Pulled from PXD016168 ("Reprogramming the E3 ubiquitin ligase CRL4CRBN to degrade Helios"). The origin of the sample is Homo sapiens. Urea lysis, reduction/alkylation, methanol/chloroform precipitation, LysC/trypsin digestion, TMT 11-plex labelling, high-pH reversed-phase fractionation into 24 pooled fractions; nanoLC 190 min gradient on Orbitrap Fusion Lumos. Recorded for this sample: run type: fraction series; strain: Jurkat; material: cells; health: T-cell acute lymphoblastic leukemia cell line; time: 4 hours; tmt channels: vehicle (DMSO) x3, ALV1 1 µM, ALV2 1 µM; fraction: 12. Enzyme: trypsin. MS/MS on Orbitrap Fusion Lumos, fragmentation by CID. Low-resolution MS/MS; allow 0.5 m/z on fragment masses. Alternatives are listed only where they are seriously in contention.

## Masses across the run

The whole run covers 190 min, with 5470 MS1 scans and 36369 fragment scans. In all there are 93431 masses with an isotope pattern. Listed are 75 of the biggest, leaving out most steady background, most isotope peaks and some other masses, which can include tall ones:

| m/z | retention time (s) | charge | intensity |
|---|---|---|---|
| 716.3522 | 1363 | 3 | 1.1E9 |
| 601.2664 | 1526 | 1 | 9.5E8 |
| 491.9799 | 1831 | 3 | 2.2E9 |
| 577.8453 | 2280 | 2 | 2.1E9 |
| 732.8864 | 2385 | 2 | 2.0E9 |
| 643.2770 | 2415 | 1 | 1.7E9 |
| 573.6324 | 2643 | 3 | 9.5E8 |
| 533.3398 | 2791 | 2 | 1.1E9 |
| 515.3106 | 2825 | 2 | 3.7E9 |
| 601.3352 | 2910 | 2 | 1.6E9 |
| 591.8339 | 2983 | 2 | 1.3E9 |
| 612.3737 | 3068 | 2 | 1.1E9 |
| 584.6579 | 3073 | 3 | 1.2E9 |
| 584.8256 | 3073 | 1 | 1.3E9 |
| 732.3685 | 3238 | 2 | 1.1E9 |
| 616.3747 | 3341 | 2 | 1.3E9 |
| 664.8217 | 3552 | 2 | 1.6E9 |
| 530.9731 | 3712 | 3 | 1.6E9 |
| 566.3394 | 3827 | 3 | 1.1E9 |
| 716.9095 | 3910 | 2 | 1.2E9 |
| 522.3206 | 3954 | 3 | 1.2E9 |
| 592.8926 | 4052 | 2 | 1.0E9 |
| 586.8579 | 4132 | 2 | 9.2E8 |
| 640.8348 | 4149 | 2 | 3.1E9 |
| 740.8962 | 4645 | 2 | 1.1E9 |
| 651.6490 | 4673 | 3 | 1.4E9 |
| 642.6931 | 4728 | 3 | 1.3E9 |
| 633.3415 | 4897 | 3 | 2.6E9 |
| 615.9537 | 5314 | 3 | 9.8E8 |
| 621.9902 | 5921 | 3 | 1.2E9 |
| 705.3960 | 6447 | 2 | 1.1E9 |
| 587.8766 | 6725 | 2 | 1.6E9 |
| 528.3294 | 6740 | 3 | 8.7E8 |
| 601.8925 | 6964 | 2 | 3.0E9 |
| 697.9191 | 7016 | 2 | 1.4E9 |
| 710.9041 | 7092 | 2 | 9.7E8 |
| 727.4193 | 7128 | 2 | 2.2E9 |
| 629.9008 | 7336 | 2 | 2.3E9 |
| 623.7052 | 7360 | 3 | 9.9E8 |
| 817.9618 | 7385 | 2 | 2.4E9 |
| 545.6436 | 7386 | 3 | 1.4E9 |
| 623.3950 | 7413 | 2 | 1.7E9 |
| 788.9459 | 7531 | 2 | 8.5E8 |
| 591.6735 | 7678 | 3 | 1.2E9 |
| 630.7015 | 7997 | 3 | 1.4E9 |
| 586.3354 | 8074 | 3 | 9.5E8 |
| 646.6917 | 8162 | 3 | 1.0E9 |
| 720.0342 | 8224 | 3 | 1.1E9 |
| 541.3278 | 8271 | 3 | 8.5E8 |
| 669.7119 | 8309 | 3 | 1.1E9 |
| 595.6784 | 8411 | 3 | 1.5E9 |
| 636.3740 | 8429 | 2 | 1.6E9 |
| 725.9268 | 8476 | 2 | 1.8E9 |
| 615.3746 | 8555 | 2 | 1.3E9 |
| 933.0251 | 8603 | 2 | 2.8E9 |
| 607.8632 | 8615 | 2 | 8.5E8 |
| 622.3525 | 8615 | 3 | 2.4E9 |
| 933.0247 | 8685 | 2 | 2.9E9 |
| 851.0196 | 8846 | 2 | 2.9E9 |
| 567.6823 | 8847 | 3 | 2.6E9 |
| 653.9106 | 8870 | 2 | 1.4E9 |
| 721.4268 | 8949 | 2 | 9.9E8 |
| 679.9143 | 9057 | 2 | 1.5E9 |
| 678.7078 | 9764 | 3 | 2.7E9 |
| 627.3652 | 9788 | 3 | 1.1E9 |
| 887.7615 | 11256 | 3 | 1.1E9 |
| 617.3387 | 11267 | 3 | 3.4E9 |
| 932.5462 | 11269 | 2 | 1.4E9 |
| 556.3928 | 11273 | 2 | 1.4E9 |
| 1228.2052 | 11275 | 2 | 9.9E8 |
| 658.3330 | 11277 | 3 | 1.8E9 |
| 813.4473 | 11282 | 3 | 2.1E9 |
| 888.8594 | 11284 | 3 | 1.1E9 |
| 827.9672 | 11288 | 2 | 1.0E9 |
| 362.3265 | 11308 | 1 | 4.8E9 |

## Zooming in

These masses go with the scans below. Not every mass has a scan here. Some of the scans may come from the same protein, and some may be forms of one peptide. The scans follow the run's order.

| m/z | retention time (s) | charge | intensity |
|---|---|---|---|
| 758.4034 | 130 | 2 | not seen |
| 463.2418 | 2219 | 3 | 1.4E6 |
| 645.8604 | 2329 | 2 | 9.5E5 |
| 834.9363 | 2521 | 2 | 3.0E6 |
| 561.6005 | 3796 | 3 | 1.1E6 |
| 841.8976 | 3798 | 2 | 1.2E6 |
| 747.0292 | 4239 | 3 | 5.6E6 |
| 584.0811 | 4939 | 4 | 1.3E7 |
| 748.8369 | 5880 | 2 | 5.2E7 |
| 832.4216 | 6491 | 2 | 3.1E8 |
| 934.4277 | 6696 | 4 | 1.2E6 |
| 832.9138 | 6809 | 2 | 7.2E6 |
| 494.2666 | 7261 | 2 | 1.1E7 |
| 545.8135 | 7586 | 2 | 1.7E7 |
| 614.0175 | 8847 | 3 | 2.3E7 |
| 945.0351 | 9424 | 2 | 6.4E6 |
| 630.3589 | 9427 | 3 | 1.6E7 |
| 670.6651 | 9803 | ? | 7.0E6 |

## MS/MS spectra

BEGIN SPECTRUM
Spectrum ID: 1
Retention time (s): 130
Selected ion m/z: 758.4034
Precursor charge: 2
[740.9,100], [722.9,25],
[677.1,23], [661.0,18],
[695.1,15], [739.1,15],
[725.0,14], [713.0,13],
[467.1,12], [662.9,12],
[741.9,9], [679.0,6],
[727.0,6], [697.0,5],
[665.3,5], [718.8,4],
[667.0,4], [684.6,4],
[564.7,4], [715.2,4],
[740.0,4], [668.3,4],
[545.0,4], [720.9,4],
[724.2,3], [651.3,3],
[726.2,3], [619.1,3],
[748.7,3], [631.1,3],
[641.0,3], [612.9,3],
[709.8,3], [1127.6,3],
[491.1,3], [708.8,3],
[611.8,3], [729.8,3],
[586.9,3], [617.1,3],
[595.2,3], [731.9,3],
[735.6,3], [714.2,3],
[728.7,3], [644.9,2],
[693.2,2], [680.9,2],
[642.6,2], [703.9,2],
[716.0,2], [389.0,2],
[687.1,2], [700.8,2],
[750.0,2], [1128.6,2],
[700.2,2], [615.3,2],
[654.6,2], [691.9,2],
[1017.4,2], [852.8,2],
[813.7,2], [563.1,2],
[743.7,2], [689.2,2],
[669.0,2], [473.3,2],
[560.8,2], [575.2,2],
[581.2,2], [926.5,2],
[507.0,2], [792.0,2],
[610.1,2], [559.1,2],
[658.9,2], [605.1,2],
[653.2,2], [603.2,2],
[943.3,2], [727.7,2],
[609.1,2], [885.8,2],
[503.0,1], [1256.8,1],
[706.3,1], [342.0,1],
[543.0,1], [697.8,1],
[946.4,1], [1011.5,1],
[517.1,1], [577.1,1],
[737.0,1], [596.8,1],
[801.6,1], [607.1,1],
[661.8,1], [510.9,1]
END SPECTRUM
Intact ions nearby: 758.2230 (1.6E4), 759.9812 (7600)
Shortlist: not identified

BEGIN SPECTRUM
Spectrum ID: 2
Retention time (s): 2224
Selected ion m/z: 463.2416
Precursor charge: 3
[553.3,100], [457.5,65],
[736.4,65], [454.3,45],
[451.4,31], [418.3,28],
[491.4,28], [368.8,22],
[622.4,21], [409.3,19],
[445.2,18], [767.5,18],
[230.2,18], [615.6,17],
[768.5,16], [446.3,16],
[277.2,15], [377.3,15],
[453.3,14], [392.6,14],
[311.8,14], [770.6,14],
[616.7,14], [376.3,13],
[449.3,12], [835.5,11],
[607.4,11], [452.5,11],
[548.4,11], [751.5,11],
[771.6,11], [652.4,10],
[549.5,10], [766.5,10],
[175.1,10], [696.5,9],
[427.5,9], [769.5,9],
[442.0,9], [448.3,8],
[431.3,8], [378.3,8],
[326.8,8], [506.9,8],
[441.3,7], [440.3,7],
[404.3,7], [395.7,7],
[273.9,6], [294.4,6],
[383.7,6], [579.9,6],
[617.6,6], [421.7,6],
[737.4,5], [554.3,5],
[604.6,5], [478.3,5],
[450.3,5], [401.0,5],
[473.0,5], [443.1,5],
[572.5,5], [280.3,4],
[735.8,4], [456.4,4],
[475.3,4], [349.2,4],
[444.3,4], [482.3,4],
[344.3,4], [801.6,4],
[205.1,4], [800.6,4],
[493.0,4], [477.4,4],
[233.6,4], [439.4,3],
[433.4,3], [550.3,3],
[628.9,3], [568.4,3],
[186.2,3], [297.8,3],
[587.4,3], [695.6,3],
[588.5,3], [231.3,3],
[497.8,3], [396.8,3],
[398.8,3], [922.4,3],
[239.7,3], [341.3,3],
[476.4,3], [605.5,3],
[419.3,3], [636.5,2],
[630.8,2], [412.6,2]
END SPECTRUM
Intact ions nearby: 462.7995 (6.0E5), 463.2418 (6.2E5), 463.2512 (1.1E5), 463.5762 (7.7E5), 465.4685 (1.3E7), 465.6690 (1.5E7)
Shortlist: {"(+229.16)-NFMNVSGPHR": "99%"}
From: Chromodomain-helicase-DNA-binding protein 9 (CHD9, Q3L8U1)
Peak assignments:
- y1, 175.1
- y5^2+, 277.2
- y6^2+, 326.8
- b1, 344.3
- y3, 409.3
- b5^2+, 418.3
- y4-H2O, 448.3
- y8^2+ or y4-NH3, 449.3
- precursor-H2O^3+, 457.5
- b2, 491.4
- y5, 553.3
- y5 isotope, 554.3
- b9^2+, 607.4
- b3, 622.4
- y6, 652.4
- b4, 736.4
- b4 isotope, 737.4
- y7, 766.5
- b5, 835.5
- b6, 922.4

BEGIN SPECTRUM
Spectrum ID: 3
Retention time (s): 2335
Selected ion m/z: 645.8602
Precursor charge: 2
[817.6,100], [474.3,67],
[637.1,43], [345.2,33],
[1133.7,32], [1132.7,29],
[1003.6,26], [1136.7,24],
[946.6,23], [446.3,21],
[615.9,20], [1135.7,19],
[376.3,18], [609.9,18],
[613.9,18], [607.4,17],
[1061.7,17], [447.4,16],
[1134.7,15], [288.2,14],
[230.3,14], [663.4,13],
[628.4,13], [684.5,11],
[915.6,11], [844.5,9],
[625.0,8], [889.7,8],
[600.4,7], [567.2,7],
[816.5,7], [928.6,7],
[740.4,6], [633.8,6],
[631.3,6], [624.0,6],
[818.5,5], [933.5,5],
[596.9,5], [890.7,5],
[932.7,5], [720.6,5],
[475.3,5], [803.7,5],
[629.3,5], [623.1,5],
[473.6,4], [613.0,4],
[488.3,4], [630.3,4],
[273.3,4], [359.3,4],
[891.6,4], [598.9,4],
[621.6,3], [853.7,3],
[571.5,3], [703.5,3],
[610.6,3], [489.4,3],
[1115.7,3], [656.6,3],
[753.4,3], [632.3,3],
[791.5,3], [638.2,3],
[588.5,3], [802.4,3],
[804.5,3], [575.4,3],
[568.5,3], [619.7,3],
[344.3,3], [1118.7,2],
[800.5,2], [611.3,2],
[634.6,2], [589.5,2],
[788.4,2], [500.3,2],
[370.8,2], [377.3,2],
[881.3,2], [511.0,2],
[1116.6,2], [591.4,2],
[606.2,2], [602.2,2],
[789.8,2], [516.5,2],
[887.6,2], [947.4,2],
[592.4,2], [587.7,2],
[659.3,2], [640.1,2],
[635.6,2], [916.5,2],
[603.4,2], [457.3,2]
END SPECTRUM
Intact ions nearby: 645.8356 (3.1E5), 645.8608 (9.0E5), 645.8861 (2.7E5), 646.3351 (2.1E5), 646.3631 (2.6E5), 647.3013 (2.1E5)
Shortlist: {"(+229.16)-DEPLC(+57.02)AK(+229.16)": "99%"}
From: Sentrin-specific protease 5 (SENP5, Q96HI0)
Peak assignments:
- b1, 345.2
- y1, 376.3
- y1 isotope, 377.3
- a2, 446.3
- y2, 447.4
- b2, 474.3
- b2 isotope, 475.3
- b3, 571.5
- y3, 607.4
- precursor-H2O^2+, 637.1
- b4, 684.5
- y4-NH3, 703.5
- y5-NH3, 800.5
- a5, 816.5
- y5, 817.6
- y5 isotope, 818.5
- b5, 844.5
- b6, 915.6
- b6 isotope, 916.5
- y6-H2O, 928.6
- y6, 946.6

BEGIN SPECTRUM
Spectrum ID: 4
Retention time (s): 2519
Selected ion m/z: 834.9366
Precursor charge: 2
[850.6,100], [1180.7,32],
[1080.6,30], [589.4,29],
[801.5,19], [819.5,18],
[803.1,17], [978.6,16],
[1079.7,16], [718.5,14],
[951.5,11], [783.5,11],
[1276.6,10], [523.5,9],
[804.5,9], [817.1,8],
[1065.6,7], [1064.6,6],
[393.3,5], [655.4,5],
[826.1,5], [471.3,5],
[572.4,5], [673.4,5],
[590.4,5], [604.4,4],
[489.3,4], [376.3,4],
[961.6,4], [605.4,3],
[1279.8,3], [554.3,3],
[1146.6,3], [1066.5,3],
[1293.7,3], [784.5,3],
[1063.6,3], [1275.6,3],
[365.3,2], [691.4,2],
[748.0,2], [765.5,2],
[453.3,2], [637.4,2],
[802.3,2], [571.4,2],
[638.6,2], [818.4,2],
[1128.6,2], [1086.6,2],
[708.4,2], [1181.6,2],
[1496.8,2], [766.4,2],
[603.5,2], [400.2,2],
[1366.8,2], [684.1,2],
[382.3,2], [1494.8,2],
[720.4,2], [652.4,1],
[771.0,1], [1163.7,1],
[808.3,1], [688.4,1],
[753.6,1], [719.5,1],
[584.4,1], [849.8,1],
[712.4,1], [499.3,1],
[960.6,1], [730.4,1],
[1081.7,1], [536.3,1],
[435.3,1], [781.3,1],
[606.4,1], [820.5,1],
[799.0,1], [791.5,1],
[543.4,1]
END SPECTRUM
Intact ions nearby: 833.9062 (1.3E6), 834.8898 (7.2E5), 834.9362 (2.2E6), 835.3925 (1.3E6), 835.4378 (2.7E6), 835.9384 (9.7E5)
Shortlist: {"SSGASVTTQPTEFK(+229.16)": "99%"}
From: Polymerase delta-interacting protein 3 (POLDIP3, Q9BY77)
Peak assignments:
- y1, 376.3
- b6-H2O, 471.3
- b6, 489.3
- y2, 523.5
- b7-H2O, 572.4
- b7, 590.4
- b8-H2O, 673.4
- b8, 691.4
- y12^2+, 748.0
- y4, 753.6
- b9-H2O, 801.5
- b9-H2O isotope, 802.3
- b9, 819.5
- b9 isotope, 820.5
- precursor-H2O^2+, 826.1
- y5, 850.6
- y6-NH3, 961.6
- y6, 978.6
- y7, 1079.7
- b12-H2O, 1128.6
- b12, 1146.6
- y8, 1180.7
- y8 isotope, 1181.6
- b13-H2O, 1275.6
- b13-NH3, 1276.6
- y9, 1279.8
- b13, 1293.7

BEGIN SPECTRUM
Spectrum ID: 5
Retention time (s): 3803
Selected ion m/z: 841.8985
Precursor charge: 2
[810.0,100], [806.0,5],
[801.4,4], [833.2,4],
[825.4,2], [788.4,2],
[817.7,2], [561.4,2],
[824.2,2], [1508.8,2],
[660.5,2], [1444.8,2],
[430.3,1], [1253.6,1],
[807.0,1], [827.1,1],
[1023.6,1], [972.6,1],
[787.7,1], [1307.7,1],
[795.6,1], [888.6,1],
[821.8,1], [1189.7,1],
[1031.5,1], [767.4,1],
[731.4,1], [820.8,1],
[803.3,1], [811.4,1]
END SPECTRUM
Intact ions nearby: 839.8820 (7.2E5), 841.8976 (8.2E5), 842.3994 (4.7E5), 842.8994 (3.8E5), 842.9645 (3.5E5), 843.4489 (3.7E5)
Shortlist: {"(+229.16)-AEMVAQLC(+57.02)M(+15.99)NDR": "90%"}
From: E3 ubiquitin-protein ligase UBR3 (UBR3, Q6ZT12)
Peak assignments:
- b2, 430.3
- b3, 561.4
- y6, 824.2
- precursor-H2O^2+, 833.2
- b7, 972.6
- b11, 1508.8

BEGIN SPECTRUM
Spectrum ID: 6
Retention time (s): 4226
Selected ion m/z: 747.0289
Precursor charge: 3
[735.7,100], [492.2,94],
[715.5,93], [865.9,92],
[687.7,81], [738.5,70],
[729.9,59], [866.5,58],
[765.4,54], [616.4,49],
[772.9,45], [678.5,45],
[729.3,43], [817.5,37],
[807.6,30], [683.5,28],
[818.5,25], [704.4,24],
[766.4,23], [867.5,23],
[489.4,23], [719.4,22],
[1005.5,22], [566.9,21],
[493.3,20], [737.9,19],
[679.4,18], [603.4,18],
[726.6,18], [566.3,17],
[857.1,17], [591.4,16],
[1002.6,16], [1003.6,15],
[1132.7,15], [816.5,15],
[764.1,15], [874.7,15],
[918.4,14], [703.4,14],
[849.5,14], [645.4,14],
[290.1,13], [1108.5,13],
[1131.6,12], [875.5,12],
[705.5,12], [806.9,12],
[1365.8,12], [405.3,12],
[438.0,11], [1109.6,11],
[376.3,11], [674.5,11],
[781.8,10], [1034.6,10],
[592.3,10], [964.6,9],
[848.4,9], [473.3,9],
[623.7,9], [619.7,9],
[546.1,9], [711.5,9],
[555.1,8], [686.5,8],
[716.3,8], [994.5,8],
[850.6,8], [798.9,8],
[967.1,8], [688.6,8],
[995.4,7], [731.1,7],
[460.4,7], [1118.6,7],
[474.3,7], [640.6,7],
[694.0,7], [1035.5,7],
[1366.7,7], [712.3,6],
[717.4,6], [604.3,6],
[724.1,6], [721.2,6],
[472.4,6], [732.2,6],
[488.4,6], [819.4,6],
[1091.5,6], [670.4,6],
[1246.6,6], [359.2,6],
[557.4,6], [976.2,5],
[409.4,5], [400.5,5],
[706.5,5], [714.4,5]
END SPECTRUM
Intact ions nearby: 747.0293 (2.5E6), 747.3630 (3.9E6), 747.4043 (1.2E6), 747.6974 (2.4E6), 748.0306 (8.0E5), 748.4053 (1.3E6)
Shortlist: {"(+229.16)-EIMTLGQENQTSSVSDDR": "99%"}
From: Sentrin-specific protease 5 (SENP5, Q96HI0)
Peak assignments:
- y2, 290.1
- b1, 359.2
- y3, 405.3
- b2, 472.4
- y4, 492.2
- y4 isotope, 493.3
- y10^2+, 555.1
- y5, 591.4
- b3, 603.4
- b3 isotope, 604.3
- y11^2+, 619.7
- b9^2+, 623.7
- y12-H2O^2+, 674.5
- y6 or b10-H2O^2+, 678.5
- y12^2+, 683.5
- b4-H2O, 686.5
- b10^2+, 687.7
- b4, 704.4
- b4 isotope, 705.5
- b11^2+, 737.9
- y7, 765.4
- y7 isotope, 766.4
- b12^2+, 781.8
- b5, 817.5
- b5 isotope, 818.5
- y8-H2O, 848.4
- y8, 866.5
- y8 isotope, 867.5
- b14^2+ or b6, 874.7
- y9, 994.5
- b7, 1002.6
- y10-NH3, 1091.5
- y10, 1108.5
- y10 isotope, 1109.6
- b8, 1131.6
- y12, 1365.8
- y12 isotope, 1366.7

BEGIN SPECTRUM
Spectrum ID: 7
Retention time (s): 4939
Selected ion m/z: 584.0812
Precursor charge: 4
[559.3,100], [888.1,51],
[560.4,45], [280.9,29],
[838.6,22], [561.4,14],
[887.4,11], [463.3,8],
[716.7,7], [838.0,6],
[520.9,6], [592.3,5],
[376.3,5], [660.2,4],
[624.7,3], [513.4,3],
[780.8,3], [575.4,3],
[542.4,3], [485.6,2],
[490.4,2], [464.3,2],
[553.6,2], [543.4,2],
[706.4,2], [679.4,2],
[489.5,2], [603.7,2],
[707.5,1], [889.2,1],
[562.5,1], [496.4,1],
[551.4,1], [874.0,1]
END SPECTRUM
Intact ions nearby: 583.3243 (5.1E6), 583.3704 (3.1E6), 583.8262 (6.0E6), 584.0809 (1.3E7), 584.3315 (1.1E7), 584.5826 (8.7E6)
Shortlist: {"(+229.16)-EYALPQHHLIQDVPSK(+229.16)": "99%"}
From: Zinc finger BED domain-containing protein 4 (ZBED4, O75132)
Peak assignments:
- y3^2+, 280.9
- y1, 376.3
- y2, 463.3
- y2 isotope, 464.3
- y3-H2O, 542.4
- b12^3+, 559.3
- b9^2+, 660.2
- b10^2+, 716.7
- b11^2+, 780.8
- b12^2+, 838.0
- b13^2+, 887.4

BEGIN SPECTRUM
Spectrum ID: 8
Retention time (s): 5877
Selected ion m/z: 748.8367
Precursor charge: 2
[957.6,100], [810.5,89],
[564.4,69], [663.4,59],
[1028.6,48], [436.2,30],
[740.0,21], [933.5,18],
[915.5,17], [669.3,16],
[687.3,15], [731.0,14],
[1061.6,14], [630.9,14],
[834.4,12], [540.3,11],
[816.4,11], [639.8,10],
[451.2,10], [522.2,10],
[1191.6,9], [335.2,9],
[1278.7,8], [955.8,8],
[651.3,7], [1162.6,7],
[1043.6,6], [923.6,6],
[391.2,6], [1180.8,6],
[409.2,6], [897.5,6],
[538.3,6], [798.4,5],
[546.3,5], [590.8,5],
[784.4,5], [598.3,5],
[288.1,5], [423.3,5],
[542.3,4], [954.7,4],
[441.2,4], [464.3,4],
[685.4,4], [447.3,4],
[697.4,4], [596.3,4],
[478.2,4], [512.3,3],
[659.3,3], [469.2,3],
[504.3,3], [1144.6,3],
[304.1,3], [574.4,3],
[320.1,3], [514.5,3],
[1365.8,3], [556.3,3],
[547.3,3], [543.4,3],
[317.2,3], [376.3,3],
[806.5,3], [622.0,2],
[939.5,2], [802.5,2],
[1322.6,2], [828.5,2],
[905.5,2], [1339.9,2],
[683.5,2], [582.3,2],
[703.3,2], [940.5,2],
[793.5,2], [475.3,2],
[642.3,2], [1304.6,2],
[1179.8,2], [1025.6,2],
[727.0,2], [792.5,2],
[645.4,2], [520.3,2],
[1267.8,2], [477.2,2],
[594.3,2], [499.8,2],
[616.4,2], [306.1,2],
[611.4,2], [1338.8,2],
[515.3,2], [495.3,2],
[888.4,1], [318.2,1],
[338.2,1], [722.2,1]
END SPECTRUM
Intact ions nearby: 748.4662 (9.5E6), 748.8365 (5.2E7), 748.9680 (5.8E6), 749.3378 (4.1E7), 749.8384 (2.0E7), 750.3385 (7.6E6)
Shortlist: no peptide assigned

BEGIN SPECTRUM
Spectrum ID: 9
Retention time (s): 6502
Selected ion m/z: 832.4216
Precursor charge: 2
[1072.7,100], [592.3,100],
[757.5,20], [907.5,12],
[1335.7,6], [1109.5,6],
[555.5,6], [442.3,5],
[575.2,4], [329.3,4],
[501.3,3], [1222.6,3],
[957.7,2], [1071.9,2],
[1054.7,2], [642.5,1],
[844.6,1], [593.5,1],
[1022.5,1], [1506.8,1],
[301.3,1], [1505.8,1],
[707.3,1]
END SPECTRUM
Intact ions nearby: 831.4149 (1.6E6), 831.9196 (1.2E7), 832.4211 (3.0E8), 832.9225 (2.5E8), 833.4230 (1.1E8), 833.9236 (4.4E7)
Shortlist: {"(+229.16)-VLISDSLDPC(+57.02)C(+57.02)R": "99%"}
From: D-3-phosphoglycerate dehydrogenase (PHGDH, O43175)
Peak assignments:
- a1, 301.3
- b1, 329.3
- b2, 442.3
- b3, 555.5
- y4-NH3, 575.2
- y4, 592.3
- y4 isotope, 593.5
- b4, 642.5
- y5, 707.3
- b5, 757.5
- b6, 844.6
- y7, 907.5
- b7, 957.7
- y8, 1022.5
- b8-H2O, 1054.7
- b8, 1072.7
- y9, 1109.5
- y10, 1222.6
- y11, 1335.7

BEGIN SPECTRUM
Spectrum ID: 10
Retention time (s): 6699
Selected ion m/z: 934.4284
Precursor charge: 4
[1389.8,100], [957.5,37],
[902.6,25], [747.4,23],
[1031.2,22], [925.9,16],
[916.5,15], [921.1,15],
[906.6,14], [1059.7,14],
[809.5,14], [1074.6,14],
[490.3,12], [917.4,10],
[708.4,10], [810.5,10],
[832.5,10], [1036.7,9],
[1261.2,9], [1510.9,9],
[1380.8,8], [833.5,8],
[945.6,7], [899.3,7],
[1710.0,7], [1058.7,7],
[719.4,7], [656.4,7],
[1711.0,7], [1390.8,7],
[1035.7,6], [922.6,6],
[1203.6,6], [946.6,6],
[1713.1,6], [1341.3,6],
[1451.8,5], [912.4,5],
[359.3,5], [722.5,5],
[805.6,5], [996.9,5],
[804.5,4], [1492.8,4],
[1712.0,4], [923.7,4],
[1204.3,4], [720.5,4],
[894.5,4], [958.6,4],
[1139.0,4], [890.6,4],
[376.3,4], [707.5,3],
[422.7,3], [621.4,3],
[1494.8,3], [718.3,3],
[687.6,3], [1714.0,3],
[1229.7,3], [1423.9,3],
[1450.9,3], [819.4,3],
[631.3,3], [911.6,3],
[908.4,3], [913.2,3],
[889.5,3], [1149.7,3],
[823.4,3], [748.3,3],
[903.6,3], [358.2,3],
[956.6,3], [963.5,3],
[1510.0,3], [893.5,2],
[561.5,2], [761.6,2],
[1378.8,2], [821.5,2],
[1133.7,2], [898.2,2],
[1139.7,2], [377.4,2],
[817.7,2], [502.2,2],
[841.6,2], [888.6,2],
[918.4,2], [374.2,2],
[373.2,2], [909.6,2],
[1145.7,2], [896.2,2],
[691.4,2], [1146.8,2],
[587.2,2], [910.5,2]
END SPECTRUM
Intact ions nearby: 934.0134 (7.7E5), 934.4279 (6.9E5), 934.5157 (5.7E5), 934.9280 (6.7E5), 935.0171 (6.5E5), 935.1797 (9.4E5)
Shortlist: {"(+229.16)-EMPC(+57.02)PLPC(+57.02)DEESPEAELHNHGIQINSC(+57.02)SVR": "99%"}
From: Nuclear autoantigen Sp-100 (SP100, P23497)
Peak assignments:
- b1, 359.3
- b2, 490.3
- y6, 722.5
- b4, 747.4
- b4 isotope, 748.3
- b6, 957.5
- b6 isotope, 958.6
- y8, 963.5
- y18^2+, 1031.2
- b7-H2O, 1036.7
- y9-H2O, 1058.7
- y9-NH3, 1059.7
- y19^2+, 1074.6
- y10, 1133.7
- y22^2+, 1261.2
- y23^2+, 1341.3
- y24-H2O^2+, 1380.8
- y24^2+, 1389.8
- b23^2+, 1450.9
- y26^2+, 1494.8

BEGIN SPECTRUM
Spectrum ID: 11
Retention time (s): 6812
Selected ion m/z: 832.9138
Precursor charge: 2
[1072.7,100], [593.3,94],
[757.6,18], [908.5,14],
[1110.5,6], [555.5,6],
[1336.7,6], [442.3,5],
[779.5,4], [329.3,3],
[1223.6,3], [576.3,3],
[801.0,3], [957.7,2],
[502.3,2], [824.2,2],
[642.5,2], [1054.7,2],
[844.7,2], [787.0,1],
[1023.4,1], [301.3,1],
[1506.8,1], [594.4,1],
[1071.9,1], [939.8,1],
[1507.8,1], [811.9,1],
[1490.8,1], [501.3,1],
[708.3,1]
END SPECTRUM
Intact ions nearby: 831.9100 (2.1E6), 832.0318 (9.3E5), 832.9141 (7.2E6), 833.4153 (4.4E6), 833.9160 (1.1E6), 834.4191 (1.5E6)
Shortlist: no reliable match

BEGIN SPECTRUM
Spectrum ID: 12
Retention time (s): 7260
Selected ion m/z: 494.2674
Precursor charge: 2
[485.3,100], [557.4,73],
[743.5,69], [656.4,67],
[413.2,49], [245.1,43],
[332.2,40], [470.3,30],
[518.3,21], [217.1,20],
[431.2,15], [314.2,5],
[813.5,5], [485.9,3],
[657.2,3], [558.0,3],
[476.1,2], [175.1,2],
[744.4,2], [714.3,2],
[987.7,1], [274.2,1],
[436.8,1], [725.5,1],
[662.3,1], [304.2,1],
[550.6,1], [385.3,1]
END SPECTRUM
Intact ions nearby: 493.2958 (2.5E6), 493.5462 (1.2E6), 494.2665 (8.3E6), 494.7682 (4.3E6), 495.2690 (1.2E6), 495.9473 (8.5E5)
Shortlist: no peptide assigned

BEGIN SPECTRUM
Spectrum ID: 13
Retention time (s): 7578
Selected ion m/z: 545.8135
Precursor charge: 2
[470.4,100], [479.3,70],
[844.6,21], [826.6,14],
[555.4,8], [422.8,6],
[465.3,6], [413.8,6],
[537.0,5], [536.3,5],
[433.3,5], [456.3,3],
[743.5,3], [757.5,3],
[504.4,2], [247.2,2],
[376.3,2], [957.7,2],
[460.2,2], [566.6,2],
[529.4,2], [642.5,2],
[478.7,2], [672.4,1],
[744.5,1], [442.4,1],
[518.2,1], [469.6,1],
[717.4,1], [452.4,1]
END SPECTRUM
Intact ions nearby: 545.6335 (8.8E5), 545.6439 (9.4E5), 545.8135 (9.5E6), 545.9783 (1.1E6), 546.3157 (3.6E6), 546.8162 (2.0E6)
Relative to scan 9, the neutral mass is about 573.22 Da lighter. Shared peaks include scan 9's b2, b3, b4, b5, b6 and b7. Shifted by that mass: that scan's y9 to 536.3 (y5 here).
Shortlist: {"(+229.16)-VLISDSLD": "99%"}
From: D-3-phosphoglycerate dehydrogenase (PHGDH, O43175)
Peak assignments:
- y2, 247.2
- b2, 442.4
- y5-H2O, 518.2
- y5, 536.3
- precursor-H2O^2+, 537.0
- b3, 555.4
- b4, 642.5
- b5, 757.5
- b6-H2O, 826.6
- b6, 844.6
- b7, 957.7

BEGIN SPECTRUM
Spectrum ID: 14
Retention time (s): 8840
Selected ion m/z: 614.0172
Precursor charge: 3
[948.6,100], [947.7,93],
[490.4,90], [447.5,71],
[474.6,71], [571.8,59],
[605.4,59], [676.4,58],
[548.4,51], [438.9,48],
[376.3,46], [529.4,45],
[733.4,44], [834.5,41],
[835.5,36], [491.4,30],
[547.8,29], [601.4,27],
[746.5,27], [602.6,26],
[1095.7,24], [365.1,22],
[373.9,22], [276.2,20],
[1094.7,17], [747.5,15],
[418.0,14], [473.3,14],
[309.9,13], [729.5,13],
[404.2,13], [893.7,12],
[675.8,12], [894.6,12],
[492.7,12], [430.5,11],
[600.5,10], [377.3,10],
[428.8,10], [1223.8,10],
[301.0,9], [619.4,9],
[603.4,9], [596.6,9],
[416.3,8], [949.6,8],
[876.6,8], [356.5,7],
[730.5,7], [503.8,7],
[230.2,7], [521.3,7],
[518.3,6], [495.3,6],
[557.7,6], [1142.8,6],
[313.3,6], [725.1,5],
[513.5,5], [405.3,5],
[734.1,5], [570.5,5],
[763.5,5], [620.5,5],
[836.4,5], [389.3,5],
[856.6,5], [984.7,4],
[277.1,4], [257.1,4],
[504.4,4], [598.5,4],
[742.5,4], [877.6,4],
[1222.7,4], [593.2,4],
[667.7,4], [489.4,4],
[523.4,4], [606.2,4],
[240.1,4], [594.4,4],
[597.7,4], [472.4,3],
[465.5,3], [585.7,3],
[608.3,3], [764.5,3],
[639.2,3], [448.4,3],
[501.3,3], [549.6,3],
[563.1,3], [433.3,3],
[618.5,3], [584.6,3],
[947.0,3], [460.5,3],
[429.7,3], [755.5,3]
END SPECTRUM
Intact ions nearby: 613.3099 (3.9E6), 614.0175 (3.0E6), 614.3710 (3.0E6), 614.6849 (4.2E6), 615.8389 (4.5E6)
Shortlist: {"(+229.16)-LFESGAIFQQNK(+229.16)": "99%"}
From: Zinc finger BED domain-containing protein 4 (ZBED4, O75132)
Peak assignments:
- y3^2+, 309.9
- y4^2+, 373.9
- y1, 376.3
- y1 isotope, 377.3
- b6^2+, 418.0
- y5^2+, 447.5
- y2-NH3 or b2-NH3, 473.3
- b7^2+, 474.6
- y2 or b2, 490.4
- b8^2+, 547.8
- y3-H2O, 600.5
- b3-H2O or y3-NH3, 601.4
- y3, 618.5
- b3, 619.4
- b3 isotope, 620.5
- y10^2+ or b10^2+, 675.8
- y4-NH3, 729.5
- y4-NH3 isotope, 730.5
- b11^2+, 733.4
- y4, 746.5
- y4 isotope, 747.5
- b5, 763.5
- b6, 834.5
- y5, 893.7
- b7, 947.7
- b8, 1094.7
- b9, 1222.7

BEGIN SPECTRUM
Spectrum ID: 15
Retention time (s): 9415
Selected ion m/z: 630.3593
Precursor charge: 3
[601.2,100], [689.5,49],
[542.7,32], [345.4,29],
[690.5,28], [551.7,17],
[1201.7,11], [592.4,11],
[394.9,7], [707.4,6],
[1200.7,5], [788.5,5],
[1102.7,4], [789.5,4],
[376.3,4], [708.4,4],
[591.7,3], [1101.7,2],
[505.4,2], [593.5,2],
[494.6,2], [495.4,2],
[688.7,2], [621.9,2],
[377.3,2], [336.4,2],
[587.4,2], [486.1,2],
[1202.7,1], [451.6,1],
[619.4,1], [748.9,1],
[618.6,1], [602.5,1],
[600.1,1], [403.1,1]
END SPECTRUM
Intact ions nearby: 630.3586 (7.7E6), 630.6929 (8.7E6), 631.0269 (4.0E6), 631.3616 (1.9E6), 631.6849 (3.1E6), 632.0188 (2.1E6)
Shortlist: {"(+229.16)-FLGC(+57.02)PPSIVPSEK(+229.16)": "99%"}
From: Zinc finger BED domain-containing protein 4 (ZBED4, O75132)
Peak assignments:
- y4^2+, 345.4
- y1, 376.3
- y5^2+, 394.9
- y2, 505.4
- b8^2+, 551.7
- y3, 592.4
- y3 isotope, 593.5
- b9^2+, 601.2
- y4, 689.5
- y4 isotope, 690.5
- b4, 707.4
- y5, 788.5
- b8, 1101.7
- b9, 1200.7

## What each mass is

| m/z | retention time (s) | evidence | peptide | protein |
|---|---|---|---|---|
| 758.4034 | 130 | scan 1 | not assigned | - |
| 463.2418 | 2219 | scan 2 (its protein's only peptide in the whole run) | (+229.16)-NFMNVSGPHR | CHD9 (rests on one peptide) |
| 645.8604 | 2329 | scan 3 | (+229.16)-DEPLC(+57.02)AK(+229.16) | SENP5 |
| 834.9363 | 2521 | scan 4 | SSGASVTTQPTEFK(+229.16) | POLDIP3 |
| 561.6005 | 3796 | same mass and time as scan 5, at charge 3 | (+229.16)-AEMVAQLC(+57.02)M(+15.99)NDR | UBR3 |
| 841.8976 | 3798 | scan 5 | (+229.16)-AEMVAQLC(+57.02)M(+15.99)NDR | UBR3 |
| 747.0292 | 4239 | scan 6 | (+229.16)-EIMTLGQENQTSSVSDDR | SENP5 |
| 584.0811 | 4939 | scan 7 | (+229.16)-EYALPQHHLIQDVPSK(+229.16) | ZBED4 |
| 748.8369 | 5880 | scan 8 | not assigned | - |
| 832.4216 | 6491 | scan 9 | (+229.16)-VLISDSLDPC(+57.02)C(+57.02)R | PHGDH |
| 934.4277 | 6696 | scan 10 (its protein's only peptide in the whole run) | (+229.16)-EMPC(+57.02)PLPC(+57.02)DEESPEAELHNHGIQINSC(+57.02)SVR | SP100 (rests on one peptide) |
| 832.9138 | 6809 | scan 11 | not assigned | - |
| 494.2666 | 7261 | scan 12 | not assigned | - |
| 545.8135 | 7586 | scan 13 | (+229.16)-VLISDSLD | PHGDH |
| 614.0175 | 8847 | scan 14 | (+229.16)-LFESGAIFQQNK(+229.16) | ZBED4 |
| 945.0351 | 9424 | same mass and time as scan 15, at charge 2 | (+229.16)-FLGC(+57.02)PPSIVPSEK(+229.16) | ZBED4 |
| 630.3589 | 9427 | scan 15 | (+229.16)-FLGC(+57.02)PPSIVPSEK(+229.16) | ZBED4 |
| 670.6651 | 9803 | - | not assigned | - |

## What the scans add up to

- Scans 3 and 6: 2 peptides of Sentrin-specific protease 5 (SENP5, Q96HI0). These scans cover residues 73-79 and 393-410 of its 755 residues.
- Scans 7, 14 and 15: 3 peptides of Zinc finger BED domain-containing protein 4 (ZBED4, O75132). These scans cover residues 440-451, 876-891 and 1121-1133 of its 1171 residues.
- Scans 9 and 13: 2 peptides of D-3-phosphoglycerate dehydrogenase (PHGDH, O43175). These scans cover residues 9-20 of its 533 residues.